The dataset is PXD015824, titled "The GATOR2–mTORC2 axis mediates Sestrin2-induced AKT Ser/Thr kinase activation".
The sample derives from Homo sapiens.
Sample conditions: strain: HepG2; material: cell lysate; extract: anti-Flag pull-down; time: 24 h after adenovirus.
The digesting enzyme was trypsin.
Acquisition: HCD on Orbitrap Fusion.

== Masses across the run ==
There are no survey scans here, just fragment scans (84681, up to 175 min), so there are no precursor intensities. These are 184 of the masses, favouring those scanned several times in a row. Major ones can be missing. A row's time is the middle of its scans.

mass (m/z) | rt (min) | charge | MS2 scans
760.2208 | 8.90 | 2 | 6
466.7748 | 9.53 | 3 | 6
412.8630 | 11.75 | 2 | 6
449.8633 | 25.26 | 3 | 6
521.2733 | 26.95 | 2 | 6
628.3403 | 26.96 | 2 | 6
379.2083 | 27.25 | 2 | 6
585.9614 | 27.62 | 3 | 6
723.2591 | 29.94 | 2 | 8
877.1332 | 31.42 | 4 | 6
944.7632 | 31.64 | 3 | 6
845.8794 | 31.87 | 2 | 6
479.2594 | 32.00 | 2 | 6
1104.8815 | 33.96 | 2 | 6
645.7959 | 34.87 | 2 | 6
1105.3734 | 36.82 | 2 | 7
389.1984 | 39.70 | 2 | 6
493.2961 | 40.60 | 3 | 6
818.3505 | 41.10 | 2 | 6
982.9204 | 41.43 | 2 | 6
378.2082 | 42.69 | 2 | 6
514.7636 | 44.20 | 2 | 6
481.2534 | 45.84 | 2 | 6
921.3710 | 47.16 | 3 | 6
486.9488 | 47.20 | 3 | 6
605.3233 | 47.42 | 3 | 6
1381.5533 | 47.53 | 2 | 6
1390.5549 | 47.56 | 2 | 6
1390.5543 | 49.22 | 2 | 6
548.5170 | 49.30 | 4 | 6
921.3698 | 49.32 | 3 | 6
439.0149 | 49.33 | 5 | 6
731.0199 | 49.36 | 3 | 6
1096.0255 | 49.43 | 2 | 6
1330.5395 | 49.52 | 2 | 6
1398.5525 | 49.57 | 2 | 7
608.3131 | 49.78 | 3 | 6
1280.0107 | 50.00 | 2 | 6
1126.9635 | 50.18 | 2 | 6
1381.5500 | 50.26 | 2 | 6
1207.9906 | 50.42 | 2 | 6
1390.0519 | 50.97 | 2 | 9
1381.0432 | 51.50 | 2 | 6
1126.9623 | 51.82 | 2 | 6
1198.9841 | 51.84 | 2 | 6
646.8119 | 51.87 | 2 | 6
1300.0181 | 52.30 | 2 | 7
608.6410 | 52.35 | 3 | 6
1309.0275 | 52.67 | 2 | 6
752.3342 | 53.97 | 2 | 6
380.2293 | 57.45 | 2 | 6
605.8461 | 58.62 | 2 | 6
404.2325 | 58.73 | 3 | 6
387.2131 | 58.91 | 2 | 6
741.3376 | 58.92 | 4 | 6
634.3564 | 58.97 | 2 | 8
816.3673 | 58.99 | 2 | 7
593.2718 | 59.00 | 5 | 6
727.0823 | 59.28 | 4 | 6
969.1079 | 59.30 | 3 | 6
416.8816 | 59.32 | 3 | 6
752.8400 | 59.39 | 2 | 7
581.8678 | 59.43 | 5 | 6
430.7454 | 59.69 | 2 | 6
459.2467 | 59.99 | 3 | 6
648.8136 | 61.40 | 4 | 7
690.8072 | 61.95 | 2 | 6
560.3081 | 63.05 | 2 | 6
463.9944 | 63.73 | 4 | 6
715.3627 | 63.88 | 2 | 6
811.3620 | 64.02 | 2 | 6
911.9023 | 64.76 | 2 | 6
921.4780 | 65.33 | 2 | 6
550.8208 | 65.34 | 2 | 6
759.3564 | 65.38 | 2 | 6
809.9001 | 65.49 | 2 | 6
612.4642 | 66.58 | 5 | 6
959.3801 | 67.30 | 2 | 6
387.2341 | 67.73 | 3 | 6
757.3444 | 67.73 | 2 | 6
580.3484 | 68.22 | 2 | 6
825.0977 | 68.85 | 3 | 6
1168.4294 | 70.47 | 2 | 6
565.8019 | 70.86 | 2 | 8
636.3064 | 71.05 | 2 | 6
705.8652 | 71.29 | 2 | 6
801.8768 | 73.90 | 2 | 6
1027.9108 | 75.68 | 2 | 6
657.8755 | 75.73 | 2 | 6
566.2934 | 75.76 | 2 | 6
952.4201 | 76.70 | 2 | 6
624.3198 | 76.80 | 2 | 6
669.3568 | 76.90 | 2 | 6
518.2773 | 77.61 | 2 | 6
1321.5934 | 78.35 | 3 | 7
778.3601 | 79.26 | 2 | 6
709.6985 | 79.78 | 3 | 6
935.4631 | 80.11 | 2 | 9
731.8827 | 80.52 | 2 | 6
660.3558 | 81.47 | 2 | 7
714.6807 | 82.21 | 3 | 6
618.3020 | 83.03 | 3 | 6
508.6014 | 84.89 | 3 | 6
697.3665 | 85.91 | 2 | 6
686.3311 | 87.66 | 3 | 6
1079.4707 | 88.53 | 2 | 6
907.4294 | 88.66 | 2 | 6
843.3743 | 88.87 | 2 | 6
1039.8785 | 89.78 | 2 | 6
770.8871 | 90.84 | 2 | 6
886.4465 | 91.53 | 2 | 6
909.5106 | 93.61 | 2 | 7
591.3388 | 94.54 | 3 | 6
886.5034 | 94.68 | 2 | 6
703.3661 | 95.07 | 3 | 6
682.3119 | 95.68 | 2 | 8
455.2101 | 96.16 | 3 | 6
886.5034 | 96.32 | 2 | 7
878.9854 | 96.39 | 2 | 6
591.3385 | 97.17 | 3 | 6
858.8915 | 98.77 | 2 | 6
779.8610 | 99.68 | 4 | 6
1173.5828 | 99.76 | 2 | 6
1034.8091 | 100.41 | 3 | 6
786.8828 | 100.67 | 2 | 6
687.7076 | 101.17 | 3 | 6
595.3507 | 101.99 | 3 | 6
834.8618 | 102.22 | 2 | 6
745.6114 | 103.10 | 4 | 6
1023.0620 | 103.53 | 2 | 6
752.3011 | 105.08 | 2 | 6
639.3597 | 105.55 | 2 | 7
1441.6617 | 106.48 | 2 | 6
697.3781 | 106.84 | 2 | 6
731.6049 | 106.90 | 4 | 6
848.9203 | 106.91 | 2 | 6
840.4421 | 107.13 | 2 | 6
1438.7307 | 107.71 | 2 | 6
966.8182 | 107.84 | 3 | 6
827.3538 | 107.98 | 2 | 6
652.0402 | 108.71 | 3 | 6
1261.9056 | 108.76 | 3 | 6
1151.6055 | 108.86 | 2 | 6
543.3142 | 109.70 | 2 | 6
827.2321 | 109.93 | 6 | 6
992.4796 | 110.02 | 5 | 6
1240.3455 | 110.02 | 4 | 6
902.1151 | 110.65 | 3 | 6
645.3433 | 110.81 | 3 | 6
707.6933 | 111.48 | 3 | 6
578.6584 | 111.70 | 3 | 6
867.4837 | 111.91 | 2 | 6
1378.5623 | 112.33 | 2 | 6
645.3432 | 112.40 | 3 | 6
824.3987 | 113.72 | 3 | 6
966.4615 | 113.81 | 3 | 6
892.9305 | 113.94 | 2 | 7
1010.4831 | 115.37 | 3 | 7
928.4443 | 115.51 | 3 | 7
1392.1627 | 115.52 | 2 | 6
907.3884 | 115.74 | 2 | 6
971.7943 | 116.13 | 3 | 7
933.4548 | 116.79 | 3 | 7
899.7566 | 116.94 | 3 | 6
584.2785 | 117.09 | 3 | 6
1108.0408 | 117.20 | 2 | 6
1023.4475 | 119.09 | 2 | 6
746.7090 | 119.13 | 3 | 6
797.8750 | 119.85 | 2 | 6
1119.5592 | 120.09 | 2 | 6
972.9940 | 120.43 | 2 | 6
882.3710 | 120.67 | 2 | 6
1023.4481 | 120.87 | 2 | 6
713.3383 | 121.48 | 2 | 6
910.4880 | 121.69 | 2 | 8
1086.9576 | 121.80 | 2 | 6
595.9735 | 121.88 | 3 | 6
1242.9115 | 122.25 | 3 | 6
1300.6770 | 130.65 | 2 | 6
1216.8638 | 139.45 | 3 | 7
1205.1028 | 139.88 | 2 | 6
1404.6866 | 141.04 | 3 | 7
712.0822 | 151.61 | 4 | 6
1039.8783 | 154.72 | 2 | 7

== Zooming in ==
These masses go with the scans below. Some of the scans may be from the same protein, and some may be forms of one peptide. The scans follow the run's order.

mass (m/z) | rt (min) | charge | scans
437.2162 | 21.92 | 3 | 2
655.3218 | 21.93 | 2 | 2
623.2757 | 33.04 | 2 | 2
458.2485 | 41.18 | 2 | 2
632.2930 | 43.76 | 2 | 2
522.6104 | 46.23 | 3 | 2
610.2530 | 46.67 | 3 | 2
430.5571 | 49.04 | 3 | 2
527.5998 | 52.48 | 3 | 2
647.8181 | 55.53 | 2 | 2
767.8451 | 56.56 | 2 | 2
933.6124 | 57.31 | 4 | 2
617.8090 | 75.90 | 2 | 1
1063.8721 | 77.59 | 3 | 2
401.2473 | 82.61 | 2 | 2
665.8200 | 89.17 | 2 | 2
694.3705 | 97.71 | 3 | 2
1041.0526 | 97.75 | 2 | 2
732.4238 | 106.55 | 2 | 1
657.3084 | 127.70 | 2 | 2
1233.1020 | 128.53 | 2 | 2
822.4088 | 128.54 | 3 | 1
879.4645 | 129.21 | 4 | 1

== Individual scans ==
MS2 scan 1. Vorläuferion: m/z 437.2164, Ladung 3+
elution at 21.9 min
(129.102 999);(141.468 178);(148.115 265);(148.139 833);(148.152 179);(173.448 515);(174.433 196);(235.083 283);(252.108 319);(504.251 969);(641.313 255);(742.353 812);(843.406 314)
Explained peaks:
y4: 504.251
y5: 641.313
y6: 742.353
y7: 843.406
Top hit: SKNHTTHNQSR
Chance of being right: 90%
Alternative assignments: none found

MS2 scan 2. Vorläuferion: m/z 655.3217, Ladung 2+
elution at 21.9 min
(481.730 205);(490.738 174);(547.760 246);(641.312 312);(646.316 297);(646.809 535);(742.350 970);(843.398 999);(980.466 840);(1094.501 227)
Same neutral mass as scan 1, in a different charge state and at about the same time. Recurring here: scan 1's y5, y6 and y7.
Explained peaks:
y5: 641.312
y6: 742.350
y7: 843.398
y8: 980.466
y8++: 490.738
y9: 1094.501
y9++: 547.760
y8-H2O++: 481.730
p-H2O++: 646.316
p-NH3++: 646.809
Top hit: SKNHTTHNQSR
Chance of being right: 99%
Alternative assignments: none found

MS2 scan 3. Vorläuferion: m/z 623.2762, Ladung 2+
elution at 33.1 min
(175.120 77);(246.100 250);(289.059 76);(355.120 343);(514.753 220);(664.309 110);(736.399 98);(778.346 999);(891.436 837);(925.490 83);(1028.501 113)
Explained peaks:
y1: 175.120
y5: 664.309
y6: 778.346
y7: 891.436
y8: 1028.501
y8++: 514.753
b3: 355.120
Top hit: GC[+57.0215]HINEC[+57.0215]LSR
Chance of being right: 99%
Alternative assignments: none found

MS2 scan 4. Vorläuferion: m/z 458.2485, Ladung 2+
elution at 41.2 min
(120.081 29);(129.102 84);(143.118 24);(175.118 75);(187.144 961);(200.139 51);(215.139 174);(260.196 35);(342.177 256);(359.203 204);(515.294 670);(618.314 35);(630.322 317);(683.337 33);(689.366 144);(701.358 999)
Explained peaks:
y1: 175.118
y3: 359.203
y5: 515.294
y6: 630.322
y7: 701.358
b2: 215.139
y3-NH3: 342.177
a2: 187.144
Top hit: TLADGVPSR
Chance of being right: 99%
Alternative assignments: none found

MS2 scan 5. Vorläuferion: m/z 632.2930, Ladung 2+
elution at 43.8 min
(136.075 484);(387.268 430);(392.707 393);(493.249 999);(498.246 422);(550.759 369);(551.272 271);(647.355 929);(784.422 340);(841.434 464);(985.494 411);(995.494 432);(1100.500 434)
Explained peaks:
y3: 387.268
y5: 647.355
y6: 784.422
y6++: 392.707
y7: 841.434
y9: 985.494
y9++: 493.249
y10: 1100.500
y10++: 550.759
imm Y: 136.075
Top hit: YDGSGHMEVLR
Chance of being right: 99%
Alternative assignments: none found

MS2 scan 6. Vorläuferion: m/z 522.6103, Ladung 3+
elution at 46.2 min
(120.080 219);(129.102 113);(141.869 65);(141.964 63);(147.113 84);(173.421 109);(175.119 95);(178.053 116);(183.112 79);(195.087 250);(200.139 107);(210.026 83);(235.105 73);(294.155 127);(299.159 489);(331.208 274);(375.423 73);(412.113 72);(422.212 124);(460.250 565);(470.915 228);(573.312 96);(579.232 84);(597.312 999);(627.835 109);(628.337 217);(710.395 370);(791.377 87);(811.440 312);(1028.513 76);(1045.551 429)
Explained peaks:
y1: 175.119
y3: 331.208
y4: 460.250
y5: 597.312
y5++: 299.159
y6: 710.395
y7: 811.440
y9: 1045.551
b3: 294.155
b4: 422.212
y9-NH3: 1028.513
y11-H2O++: 627.835
a2: 129.102
GH internal: 195.087
SF internal: 235.105
imm F: 120.080
Top hit: VGHQVSFTLHEGVR
Chance of being right: 99%
Alternative assignments: none found

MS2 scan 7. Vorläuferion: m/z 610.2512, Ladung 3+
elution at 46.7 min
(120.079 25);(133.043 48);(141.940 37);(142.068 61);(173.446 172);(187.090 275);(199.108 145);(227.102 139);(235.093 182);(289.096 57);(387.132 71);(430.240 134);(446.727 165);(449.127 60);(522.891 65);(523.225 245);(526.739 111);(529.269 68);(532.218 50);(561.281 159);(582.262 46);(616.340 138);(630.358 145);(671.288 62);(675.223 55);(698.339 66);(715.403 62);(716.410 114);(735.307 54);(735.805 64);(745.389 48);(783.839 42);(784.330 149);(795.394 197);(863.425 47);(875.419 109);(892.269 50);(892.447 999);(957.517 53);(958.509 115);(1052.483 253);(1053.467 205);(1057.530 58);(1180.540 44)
Explained peaks:
y4: 430.240
y5: 561.281
y6: 698.339
y7: 795.394
y8: 892.447
y8++: 446.727
y9: 1052.483
y9++: 526.739
y10: 1180.540
y12++: 735.307
y13++: 783.839
y13+++: 522.891
y8-NH3: 875.419
y10-NH3++: 582.262
a2: 235.093
PE-CO internal: 199.108
PE internal: 227.102
C[+57.0215]Q internal: 289.096
PEC[+57.0215] internal: 387.132
C[+57.0215]QC[+57.0215] internal: 449.127
PEC[+57.0215]QC[+57.0215] internal: 675.223
imm C(cam): 133.043
y12++ M+1: 735.805
Top hit: MMPEC[+57.0215]QC[+57.0215]PPHMTGPR
Chance of being right: 99%
Alternative assignments: none found

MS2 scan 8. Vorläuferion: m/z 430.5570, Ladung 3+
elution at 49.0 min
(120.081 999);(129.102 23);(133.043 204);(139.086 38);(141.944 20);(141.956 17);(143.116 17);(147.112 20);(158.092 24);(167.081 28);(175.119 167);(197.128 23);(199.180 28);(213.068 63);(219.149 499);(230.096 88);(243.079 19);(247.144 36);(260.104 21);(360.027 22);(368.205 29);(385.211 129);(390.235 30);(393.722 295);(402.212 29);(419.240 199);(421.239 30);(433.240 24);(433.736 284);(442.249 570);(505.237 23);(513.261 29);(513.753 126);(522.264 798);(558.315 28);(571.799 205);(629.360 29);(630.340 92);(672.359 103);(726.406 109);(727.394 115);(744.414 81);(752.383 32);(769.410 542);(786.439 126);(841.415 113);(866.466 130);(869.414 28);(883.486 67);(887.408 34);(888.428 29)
Explained peaks:
y1: 175.119
y3: 419.240
y6: 786.439
y6++: 393.722
y7: 883.486
y7++: 442.249
y8++: 522.264
y9++: 571.799
b2: 247.144
y1-NH3: 158.092
y3-NH3: 402.212
y4-NH3: 558.315
y5-NH3: 672.359
y6-NH3: 769.410
y6-NH3++: 385.211
y7-NH3: 866.466
y7-NH3++: 433.736
y8-NH3++: 513.753
a2: 219.149
VC[+57.0215] internal: 260.104
PNR internal: 368.205
imm F: 120.081
imm C(cam): 133.043
Top hit: FVC[+57.0215]PPNRPFR
Chance of being right: 99%
Alternative assignments: none found

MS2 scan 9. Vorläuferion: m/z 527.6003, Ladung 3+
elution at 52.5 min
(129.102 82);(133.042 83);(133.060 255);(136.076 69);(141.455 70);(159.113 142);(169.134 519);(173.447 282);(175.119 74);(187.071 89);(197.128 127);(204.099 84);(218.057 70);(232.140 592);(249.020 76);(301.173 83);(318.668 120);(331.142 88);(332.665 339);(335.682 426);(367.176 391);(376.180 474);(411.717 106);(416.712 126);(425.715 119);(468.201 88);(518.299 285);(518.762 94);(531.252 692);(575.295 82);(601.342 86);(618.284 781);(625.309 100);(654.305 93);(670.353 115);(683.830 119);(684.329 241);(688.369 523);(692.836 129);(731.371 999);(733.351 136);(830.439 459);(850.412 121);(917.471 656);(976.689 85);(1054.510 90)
Explained peaks:
y1: 175.119
y2: 232.140
y5: 531.252
y6: 618.284
y7: 731.371
y8: 830.439
y9: 917.471
y13++: 692.836
b2: 197.128
b6++: 332.665
b7++: 376.180
b8++: 425.715
y10-H2O++: 518.762
y13-H2O++: 683.830
y13-NH3++: 684.329
b7-H2O: 733.351
b7-H2O++: 367.176
b8-H2O++: 416.712
a2: 169.134
C[+57.0215]G internal: 218.057
C[+57.0215]GL internal: 331.142
C[+57.0215]GLH internal: 468.201
imm C(cam): 133.042
Top hit: PVC[+57.0215]GLHSVISPSDGR
Chance of being right: 90%
Alternative assignments: none found

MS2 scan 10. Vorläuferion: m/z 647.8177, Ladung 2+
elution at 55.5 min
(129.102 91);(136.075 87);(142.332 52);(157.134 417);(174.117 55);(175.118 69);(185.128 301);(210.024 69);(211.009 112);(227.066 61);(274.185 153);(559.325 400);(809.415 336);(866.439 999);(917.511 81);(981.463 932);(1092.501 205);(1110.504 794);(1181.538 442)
Explained peaks:
y1: 175.118
y2: 274.185
y5: 559.325
y7: 809.415
y8: 866.439
y9: 981.463
y10: 1110.504
y11: 1181.538
b2: 185.128
y10-H2O: 1092.501
a2: 157.134
imm Y: 136.075
Top hit: LAEDGYSGVEVR
Chance of being right: 99%
Alternative assignments: none found

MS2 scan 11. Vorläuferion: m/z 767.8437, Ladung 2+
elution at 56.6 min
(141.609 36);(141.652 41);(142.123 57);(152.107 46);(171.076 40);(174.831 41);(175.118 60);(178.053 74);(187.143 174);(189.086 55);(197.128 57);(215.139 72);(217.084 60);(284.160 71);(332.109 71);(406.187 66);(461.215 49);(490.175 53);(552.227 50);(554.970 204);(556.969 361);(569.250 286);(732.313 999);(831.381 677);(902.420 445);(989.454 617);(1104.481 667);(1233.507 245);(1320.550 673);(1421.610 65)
Explained peaks:
y1: 175.118
y3: 406.187
y4: 569.250
y5: 732.313
y6: 831.381
y7: 902.420
y8: 989.454
y9: 1104.481
y10: 1233.507
y11: 1320.550
y12: 1421.610
b2: 215.139
y4-NH3: 552.227
b2-H2O: 197.128
b3-H2O: 284.160
a2: 187.143
TS-H2O internal: 171.076
TS internal: 189.086
SE internal: 217.084
SED internal: 332.109
Top hit: LTSEDSAVYYC[+57.0215]AR
Chance of being right: 99%
Alternative assignments: none found

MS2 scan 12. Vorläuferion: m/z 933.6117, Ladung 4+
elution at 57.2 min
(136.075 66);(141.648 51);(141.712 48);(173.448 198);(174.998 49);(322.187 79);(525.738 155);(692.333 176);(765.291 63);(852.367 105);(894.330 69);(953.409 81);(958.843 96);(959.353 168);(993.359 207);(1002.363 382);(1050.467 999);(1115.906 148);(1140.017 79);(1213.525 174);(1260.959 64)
Explained peaks:
y2: 322.187
y6: 692.333
y7: 852.367
y8: 953.409
y9: 1050.467
y9++: 525.738
y10: 1213.525
b15++: 894.330
b16++: 958.843
b17++: 1002.363
b17-H2O++: 993.359
imm Y: 136.075
b16++ M+1: 959.353
Top hit: HFVC[+57.0215]DHDRDC[+57.0215]ADGSDESPEC[+57.0215]EYPTC[+57.0215]GPSEFR
Chance of being right: 90%
Alternative assignments: none found

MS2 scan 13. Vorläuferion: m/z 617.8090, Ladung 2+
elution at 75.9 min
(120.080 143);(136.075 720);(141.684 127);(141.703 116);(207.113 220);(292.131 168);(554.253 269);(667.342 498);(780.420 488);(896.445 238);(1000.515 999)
Explained peaks:
y4: 554.253
y5: 667.342
y6: 780.420
y8: 1000.515
b3: 292.131
a2: 207.113
imm Y: 136.075
Top hit: YAGYLLYSER
Chance of being right: 99%
Alternative assignments: none found

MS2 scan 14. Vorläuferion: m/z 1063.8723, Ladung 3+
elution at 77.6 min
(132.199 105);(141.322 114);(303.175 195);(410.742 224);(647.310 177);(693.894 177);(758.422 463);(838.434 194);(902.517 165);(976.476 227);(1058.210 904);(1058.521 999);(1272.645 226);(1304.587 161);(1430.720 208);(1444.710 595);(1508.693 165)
Explained peaks:
y2: 303.175
y5: 647.310
y8: 976.476
y11: 1304.587
b7++: 410.742
b12++: 693.894
b13++: 758.422
b14++: 838.434
b8-NH3: 902.517
p-NH3+++: 1058.210
Top hit: RAPLRPEVPEIQEC[+57.0215]PIAQESLESQEQR
Chance of being right: 90%
Alternative assignments: none found

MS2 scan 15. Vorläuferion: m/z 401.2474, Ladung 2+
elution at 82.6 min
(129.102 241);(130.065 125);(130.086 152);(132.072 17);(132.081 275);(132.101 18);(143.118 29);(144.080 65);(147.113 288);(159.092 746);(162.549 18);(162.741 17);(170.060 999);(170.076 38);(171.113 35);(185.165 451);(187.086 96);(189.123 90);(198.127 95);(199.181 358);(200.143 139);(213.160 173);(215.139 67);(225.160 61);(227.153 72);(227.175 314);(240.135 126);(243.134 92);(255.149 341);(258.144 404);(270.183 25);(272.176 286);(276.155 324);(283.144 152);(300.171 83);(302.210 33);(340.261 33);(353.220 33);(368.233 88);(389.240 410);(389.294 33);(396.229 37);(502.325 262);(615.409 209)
Explained peaks:
y1: 132.101
y2: 189.123
y3: 302.210
y4: 389.240
y5: 502.325
y6: 615.409
b2: 300.171
y2-H2O: 171.113
a2: 272.176
SIG-H2O internal: 240.135
SIG internal: 258.144
imm W: 159.092
Top hit: WILSIGL
Chance of being right: 35%
Alternative assignments: WLISIGI, probability 30%; WLISIGL, probability 30%
I/L variants: identical fragment masses.

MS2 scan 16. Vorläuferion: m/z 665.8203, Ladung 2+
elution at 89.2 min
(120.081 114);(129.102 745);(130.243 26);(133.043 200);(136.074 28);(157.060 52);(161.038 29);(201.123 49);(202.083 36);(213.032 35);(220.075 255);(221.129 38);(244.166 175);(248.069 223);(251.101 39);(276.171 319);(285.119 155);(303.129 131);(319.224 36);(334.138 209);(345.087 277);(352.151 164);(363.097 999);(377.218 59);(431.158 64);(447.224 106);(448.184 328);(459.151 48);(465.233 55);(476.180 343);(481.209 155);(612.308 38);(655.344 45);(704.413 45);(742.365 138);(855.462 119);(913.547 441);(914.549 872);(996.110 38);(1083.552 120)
Explained peaks:
y2: 244.166
y5: 655.344
y7: 855.462
b2: 248.069
b3: 363.097
b4: 476.180
b3-H2O: 345.087
a1: 133.043
a2: 220.075
a4: 448.184
IS internal: 201.123
SY internal: 251.101
FK internal: 276.171
SYT-H2O internal: 334.138
SYT internal: 352.151
TFK internal: 377.218
ISYT internal: 465.233
imm F: 120.081
imm Y: 136.074
Top hit: C[+57.0215]SDIISYTFKP
Chance of being right: 99%
Alternative assignments: none found

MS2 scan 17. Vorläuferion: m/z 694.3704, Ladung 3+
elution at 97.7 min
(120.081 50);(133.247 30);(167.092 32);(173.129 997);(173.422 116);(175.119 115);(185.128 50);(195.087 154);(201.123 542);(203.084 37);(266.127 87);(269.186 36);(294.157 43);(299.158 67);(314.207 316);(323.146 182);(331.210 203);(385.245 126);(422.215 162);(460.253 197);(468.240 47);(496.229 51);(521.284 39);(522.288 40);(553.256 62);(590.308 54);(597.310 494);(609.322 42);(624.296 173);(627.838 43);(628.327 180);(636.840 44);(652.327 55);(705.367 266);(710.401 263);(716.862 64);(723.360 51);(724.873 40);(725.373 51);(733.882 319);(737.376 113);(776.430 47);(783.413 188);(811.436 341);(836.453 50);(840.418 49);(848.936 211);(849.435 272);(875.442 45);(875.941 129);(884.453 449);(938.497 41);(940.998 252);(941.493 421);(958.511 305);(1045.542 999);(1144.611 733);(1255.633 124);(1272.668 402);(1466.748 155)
Relative to scan 6, this peptide measures about 515.28 Da heavier. Recurring here: scan 6's y1, y3, y4, y5, y5++, y6, y7 and y9.
Explained peaks:
y1: 175.119
y3: 331.210
y4: 460.253
y5: 597.310
y5++: 299.158
y6: 710.401
y7: 811.436
y8: 958.511
y9: 1045.542
y10: 1144.611
y11: 1272.668
y11++: 636.840
y12++: 705.367
y13: 1466.748
y13++: 733.882
y14++: 783.413
y15++: 848.936
y16++: 884.453
y17++: 940.998
b2: 201.123
b3: 314.207
b4: 385.245
b16++: 875.941
y8-NH3: 941.493
y11-NH3: 1255.633
y11-H2O++: 627.838
y11-NH3++: 628.327
y13-H2O++: 724.873
y13-NH3++: 725.373
y15-NH3++: 840.418
y16-H2O++: 875.442
a2: 173.129
GH-CO internal: 167.092
LA internal: 185.128
GH internal: 195.087
AM internal: 203.084
HQ internal: 266.127
VGH internal: 294.157
GHQ internal: 323.146
VGHQ internal: 422.215
imm F: 120.081
y15++ M+1: 849.435
Top hit: SLLAMVGHQVSFTLHEGVR
Chance of being right: 99%
Alternative assignments: none found

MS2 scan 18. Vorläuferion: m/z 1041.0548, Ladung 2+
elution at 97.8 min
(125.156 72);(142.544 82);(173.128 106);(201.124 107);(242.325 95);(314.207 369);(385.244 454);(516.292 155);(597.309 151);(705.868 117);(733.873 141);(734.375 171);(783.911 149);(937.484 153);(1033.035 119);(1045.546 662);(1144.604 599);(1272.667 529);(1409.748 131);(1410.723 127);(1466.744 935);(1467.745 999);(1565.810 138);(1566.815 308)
Same neutral mass as scan 17, at another charge and at about the same time. The peaks in common include scan 17's b3, b4, y5, y9, y10, y11, y13 and y13++.
Explained peaks:
y5: 597.309
y9: 1045.546
y10: 1144.604
y11: 1272.667
y12: 1409.748
y13: 1466.744
y13++: 733.873
y14: 1565.810
b2: 201.124
b3: 314.207
b4: 385.244
b5: 516.292
b9: 937.484
b14-NH3: 1467.745
b14-NH3++: 734.375
a2: 173.128
Top hit: SLLAMVGHQVSFTLHEGVR
Chance of being right: 99%
Alternative assignments: none found

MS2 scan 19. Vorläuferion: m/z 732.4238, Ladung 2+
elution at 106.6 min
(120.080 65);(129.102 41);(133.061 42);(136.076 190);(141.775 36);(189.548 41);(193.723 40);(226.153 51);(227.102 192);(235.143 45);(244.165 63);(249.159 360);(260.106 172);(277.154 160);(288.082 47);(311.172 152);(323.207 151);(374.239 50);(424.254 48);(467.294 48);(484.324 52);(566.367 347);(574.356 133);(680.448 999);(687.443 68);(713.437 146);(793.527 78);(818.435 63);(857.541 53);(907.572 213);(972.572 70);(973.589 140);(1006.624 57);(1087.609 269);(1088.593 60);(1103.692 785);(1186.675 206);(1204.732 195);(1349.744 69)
Explained peaks:
y4: 484.324
y6: 680.448
y7: 793.527
y8: 907.572
y10: 1103.692
y11: 1204.732
b2: 260.106
y4-NH3: 467.294
y5-NH3: 566.367
PVN internal: 311.172
PVNI internal: 424.254
Top hit: MQTPVNIPVPVLR
Chance of being right: 99%
Alternative assignments: none found

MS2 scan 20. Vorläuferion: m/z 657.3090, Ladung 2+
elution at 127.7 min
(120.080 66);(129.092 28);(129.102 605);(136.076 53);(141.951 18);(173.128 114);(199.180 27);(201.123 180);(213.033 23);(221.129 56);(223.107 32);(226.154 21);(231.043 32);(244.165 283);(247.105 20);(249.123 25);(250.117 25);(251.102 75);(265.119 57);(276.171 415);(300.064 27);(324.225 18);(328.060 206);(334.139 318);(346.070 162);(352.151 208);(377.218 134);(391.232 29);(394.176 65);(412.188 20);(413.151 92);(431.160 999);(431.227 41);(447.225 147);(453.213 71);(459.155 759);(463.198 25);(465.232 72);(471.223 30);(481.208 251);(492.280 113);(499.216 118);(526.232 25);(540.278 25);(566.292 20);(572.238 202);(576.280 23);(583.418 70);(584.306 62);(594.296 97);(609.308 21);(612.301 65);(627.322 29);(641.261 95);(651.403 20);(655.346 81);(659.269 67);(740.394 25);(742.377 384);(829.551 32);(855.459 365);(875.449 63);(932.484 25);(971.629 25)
Compared with scan 16, this peptide measures about 17.02 Da lighter. Recurring here: that scan's y2, y5 and y7. Moved by the same mass: that scan's b2 to 231.043, b3 to 346.070, b4 to 459.155.
Explained peaks:
y2: 244.165
y3: 391.232
y4: 492.280
y5: 655.346
y6: 742.377
y7: 855.459
b2: 231.043
b3: 346.070
b4: 459.155
b5: 572.238
b6: 659.269
y2-H2O: 226.154
b2-H2O: 213.033
b3-H2O: 328.060
b6-H2O: 641.261
a4: 431.160
SYT-H2O internal: 334.139
SYT internal: 352.151
TFK internal: 377.218
YTF-H2O internal: 394.176
YTF internal: 412.188
ISYT internal: 465.232
SYTF internal: 499.216
YTFK internal: 540.278
imm F: 120.080
imm Y: 136.076
Top hit: C[+39.9949]SDIISYTFKP
Chance of being right: 75%
Alternative assignments: none found

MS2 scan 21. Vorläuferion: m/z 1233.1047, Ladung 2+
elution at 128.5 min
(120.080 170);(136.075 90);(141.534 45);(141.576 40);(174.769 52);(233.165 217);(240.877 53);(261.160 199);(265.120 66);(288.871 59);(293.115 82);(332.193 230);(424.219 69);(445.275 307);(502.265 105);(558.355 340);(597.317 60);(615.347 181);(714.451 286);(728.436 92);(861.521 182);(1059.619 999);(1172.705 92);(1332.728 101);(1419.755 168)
Explained peaks:
y3: 332.193
y4: 445.275
y5: 558.355
y7: 714.451
y8: 861.521
y10: 1059.619
y11: 1172.705
y12: 1332.728
y13: 1419.755
b2: 261.160
b3: 424.219
a2: 233.165
YE-CO internal: 265.120
YE internal: 293.115
PTFGV internal: 502.265
PTFGVI internal: 615.347
imm F: 120.080
imm Y: 136.075
Top hit: FIYEGSSDFSC[+57.0215]LPTFGVIIGQK
Chance of being right: 99%
Alternative assignments: none found

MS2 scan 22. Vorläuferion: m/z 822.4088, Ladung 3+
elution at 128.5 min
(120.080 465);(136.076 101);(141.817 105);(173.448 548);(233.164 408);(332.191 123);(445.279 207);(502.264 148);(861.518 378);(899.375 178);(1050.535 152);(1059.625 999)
The same neutral mass as scan 21, at another charge and at about the same time. Shared peaks include that scan's y3, y4, y8 and y10.
Explained peaks:
y3: 332.191
y4: 445.279
y8: 861.518
y10: 1059.625
b8: 899.375
a2: 233.164
PTFGV internal: 502.264
imm F: 120.080
imm Y: 136.076
Top hit: FIYEGSSDFSC[+57.0215]LPTFGVIIGQK
Chance of being right: 60%
Alternative assignments: none found

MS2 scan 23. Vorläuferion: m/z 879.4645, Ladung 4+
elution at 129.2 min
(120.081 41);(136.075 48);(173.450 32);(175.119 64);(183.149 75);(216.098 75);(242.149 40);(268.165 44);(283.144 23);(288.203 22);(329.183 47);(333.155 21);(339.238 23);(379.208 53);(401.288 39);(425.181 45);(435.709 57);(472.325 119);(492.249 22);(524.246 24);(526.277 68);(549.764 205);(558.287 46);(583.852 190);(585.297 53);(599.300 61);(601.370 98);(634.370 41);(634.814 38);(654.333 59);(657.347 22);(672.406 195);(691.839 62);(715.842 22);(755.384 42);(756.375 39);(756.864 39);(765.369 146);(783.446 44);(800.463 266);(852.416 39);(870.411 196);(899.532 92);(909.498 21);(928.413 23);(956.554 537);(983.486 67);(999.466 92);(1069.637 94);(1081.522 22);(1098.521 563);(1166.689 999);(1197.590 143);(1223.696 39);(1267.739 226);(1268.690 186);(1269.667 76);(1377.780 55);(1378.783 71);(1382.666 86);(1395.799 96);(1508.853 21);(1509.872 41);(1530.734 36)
Explained peaks:
y1: 175.119
y2: 288.203
y3: 401.288
y4: 472.325
y5: 601.370
y6: 672.406
y7: 800.463
y8: 899.532
y9: 956.554
y10: 1069.637
y11: 1166.689
y11++: 583.852
y12: 1267.739
y12++: 634.370
y13: 1395.799
b3: 242.149
b4: 379.208
b5: 526.277
b7: 654.333
b8: 755.384
b9: 870.411
b9++: 435.709
b10: 983.486
b10++: 492.249
b11: 1098.521
b11++: 549.764
b12: 1197.590
b12++: 599.300
b13++: 634.814
b14: 1382.666
b14++: 691.839
b15++: 765.369
y13-H2O: 1377.780
y13-NH3: 1378.783
b6-H2O++: 283.144
b15-H2O++: 756.375
b15-NH3++: 756.864
SQ internal: 216.098
PIG internal: 268.165
SQL internal: 329.183
ANF internal: 333.155
NFY internal: 425.181
imm F: 120.081
imm Y: 136.075
Top hit: VAAHFGATDLDVANFYVSQLQTPIGVQAEALLR
Chance of being right: 99%
Alternative assignments: none found

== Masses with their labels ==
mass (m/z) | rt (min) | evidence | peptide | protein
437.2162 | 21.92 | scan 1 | SKNHTTHNQSR | RPL29
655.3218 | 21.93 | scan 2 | SKNHTTHNQSR | RPL29
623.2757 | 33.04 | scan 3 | GC[+57.0215]HINEC[+57.0215]LSR | LRP1
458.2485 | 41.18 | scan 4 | TLADGVPSR | -
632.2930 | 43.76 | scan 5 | YDGSGHMEVLR | LRP1
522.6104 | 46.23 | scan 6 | VGHQVSFTLHEGVR | GEMIN7
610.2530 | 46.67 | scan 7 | MMPEC[+57.0215]QC[+57.0215]PPHMTGPR | LRP1
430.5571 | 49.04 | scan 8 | FVC[+57.0215]PPNRPFR | LRP1
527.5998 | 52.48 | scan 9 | PVC[+57.0215]GLHSVISPSDGR | -
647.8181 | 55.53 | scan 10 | LAEDGYSGVEVR | RPS3
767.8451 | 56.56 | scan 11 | LTSEDSAVYYC[+57.0215]AR | -
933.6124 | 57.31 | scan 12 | HFVC[+57.0215]DHDRDC[+57.0215]ADGSDESPEC[+57.0215]EYPTC[+57.0215]GPSEFR | LRP1
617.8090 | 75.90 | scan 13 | YAGYLLYSER | LRP1
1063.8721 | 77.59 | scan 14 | RAPLRPEVPEIQEC[+57.0215]PIAQESLESQEQR | GEMIN7
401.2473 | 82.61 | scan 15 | WILSIGL (I or L uncertain) | PPFIA1 (or a close relative)
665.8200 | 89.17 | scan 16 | C[+57.0215]SDIISYTFKP | GEMIN7
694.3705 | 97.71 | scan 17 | SLLAMVGHQVSFTLHEGVR | GEMIN7
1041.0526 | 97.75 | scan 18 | SLLAMVGHQVSFTLHEGVR | GEMIN7
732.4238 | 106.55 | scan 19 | MQTPVNIPVPVLR | GEMIN7
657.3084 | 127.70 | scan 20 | C[+39.9949]SDIISYTFKP (uncertain) | GEMIN7, if the peptide is right
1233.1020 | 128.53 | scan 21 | FIYEGSSDFSC[+57.0215]LPTFGVIIGQK | HSD17B4
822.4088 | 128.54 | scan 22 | FIYEGSSDFSC[+57.0215]LPTFGVIIGQK (uncertain) | HSD17B4, if the peptide is right
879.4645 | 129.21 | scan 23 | VAAHFGATDLDVANFYVSQLQTPIGVQAEALLR | GEMIN7

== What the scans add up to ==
- Scans 3, 5, 7, 8, 12 and 13: 6 peptides of Prolow-density lipoprotein receptor-related protein 1 (LRP1, Q07954). These scans cover residues 1463-1473, 2197-2206, 2834-2864, 2938-2947, 3693-3702 and 4393-4407 of its 4544 residues.
- Scans 6, 14, 16, 17, 18, 19 and 23: 6 peptides of Gem-associated protein 7 (GEMIN7, Q9H840). These scans cover residues 1-13, 31-57 and 69-131 of its 131 residues. Scan 20 may belong here too.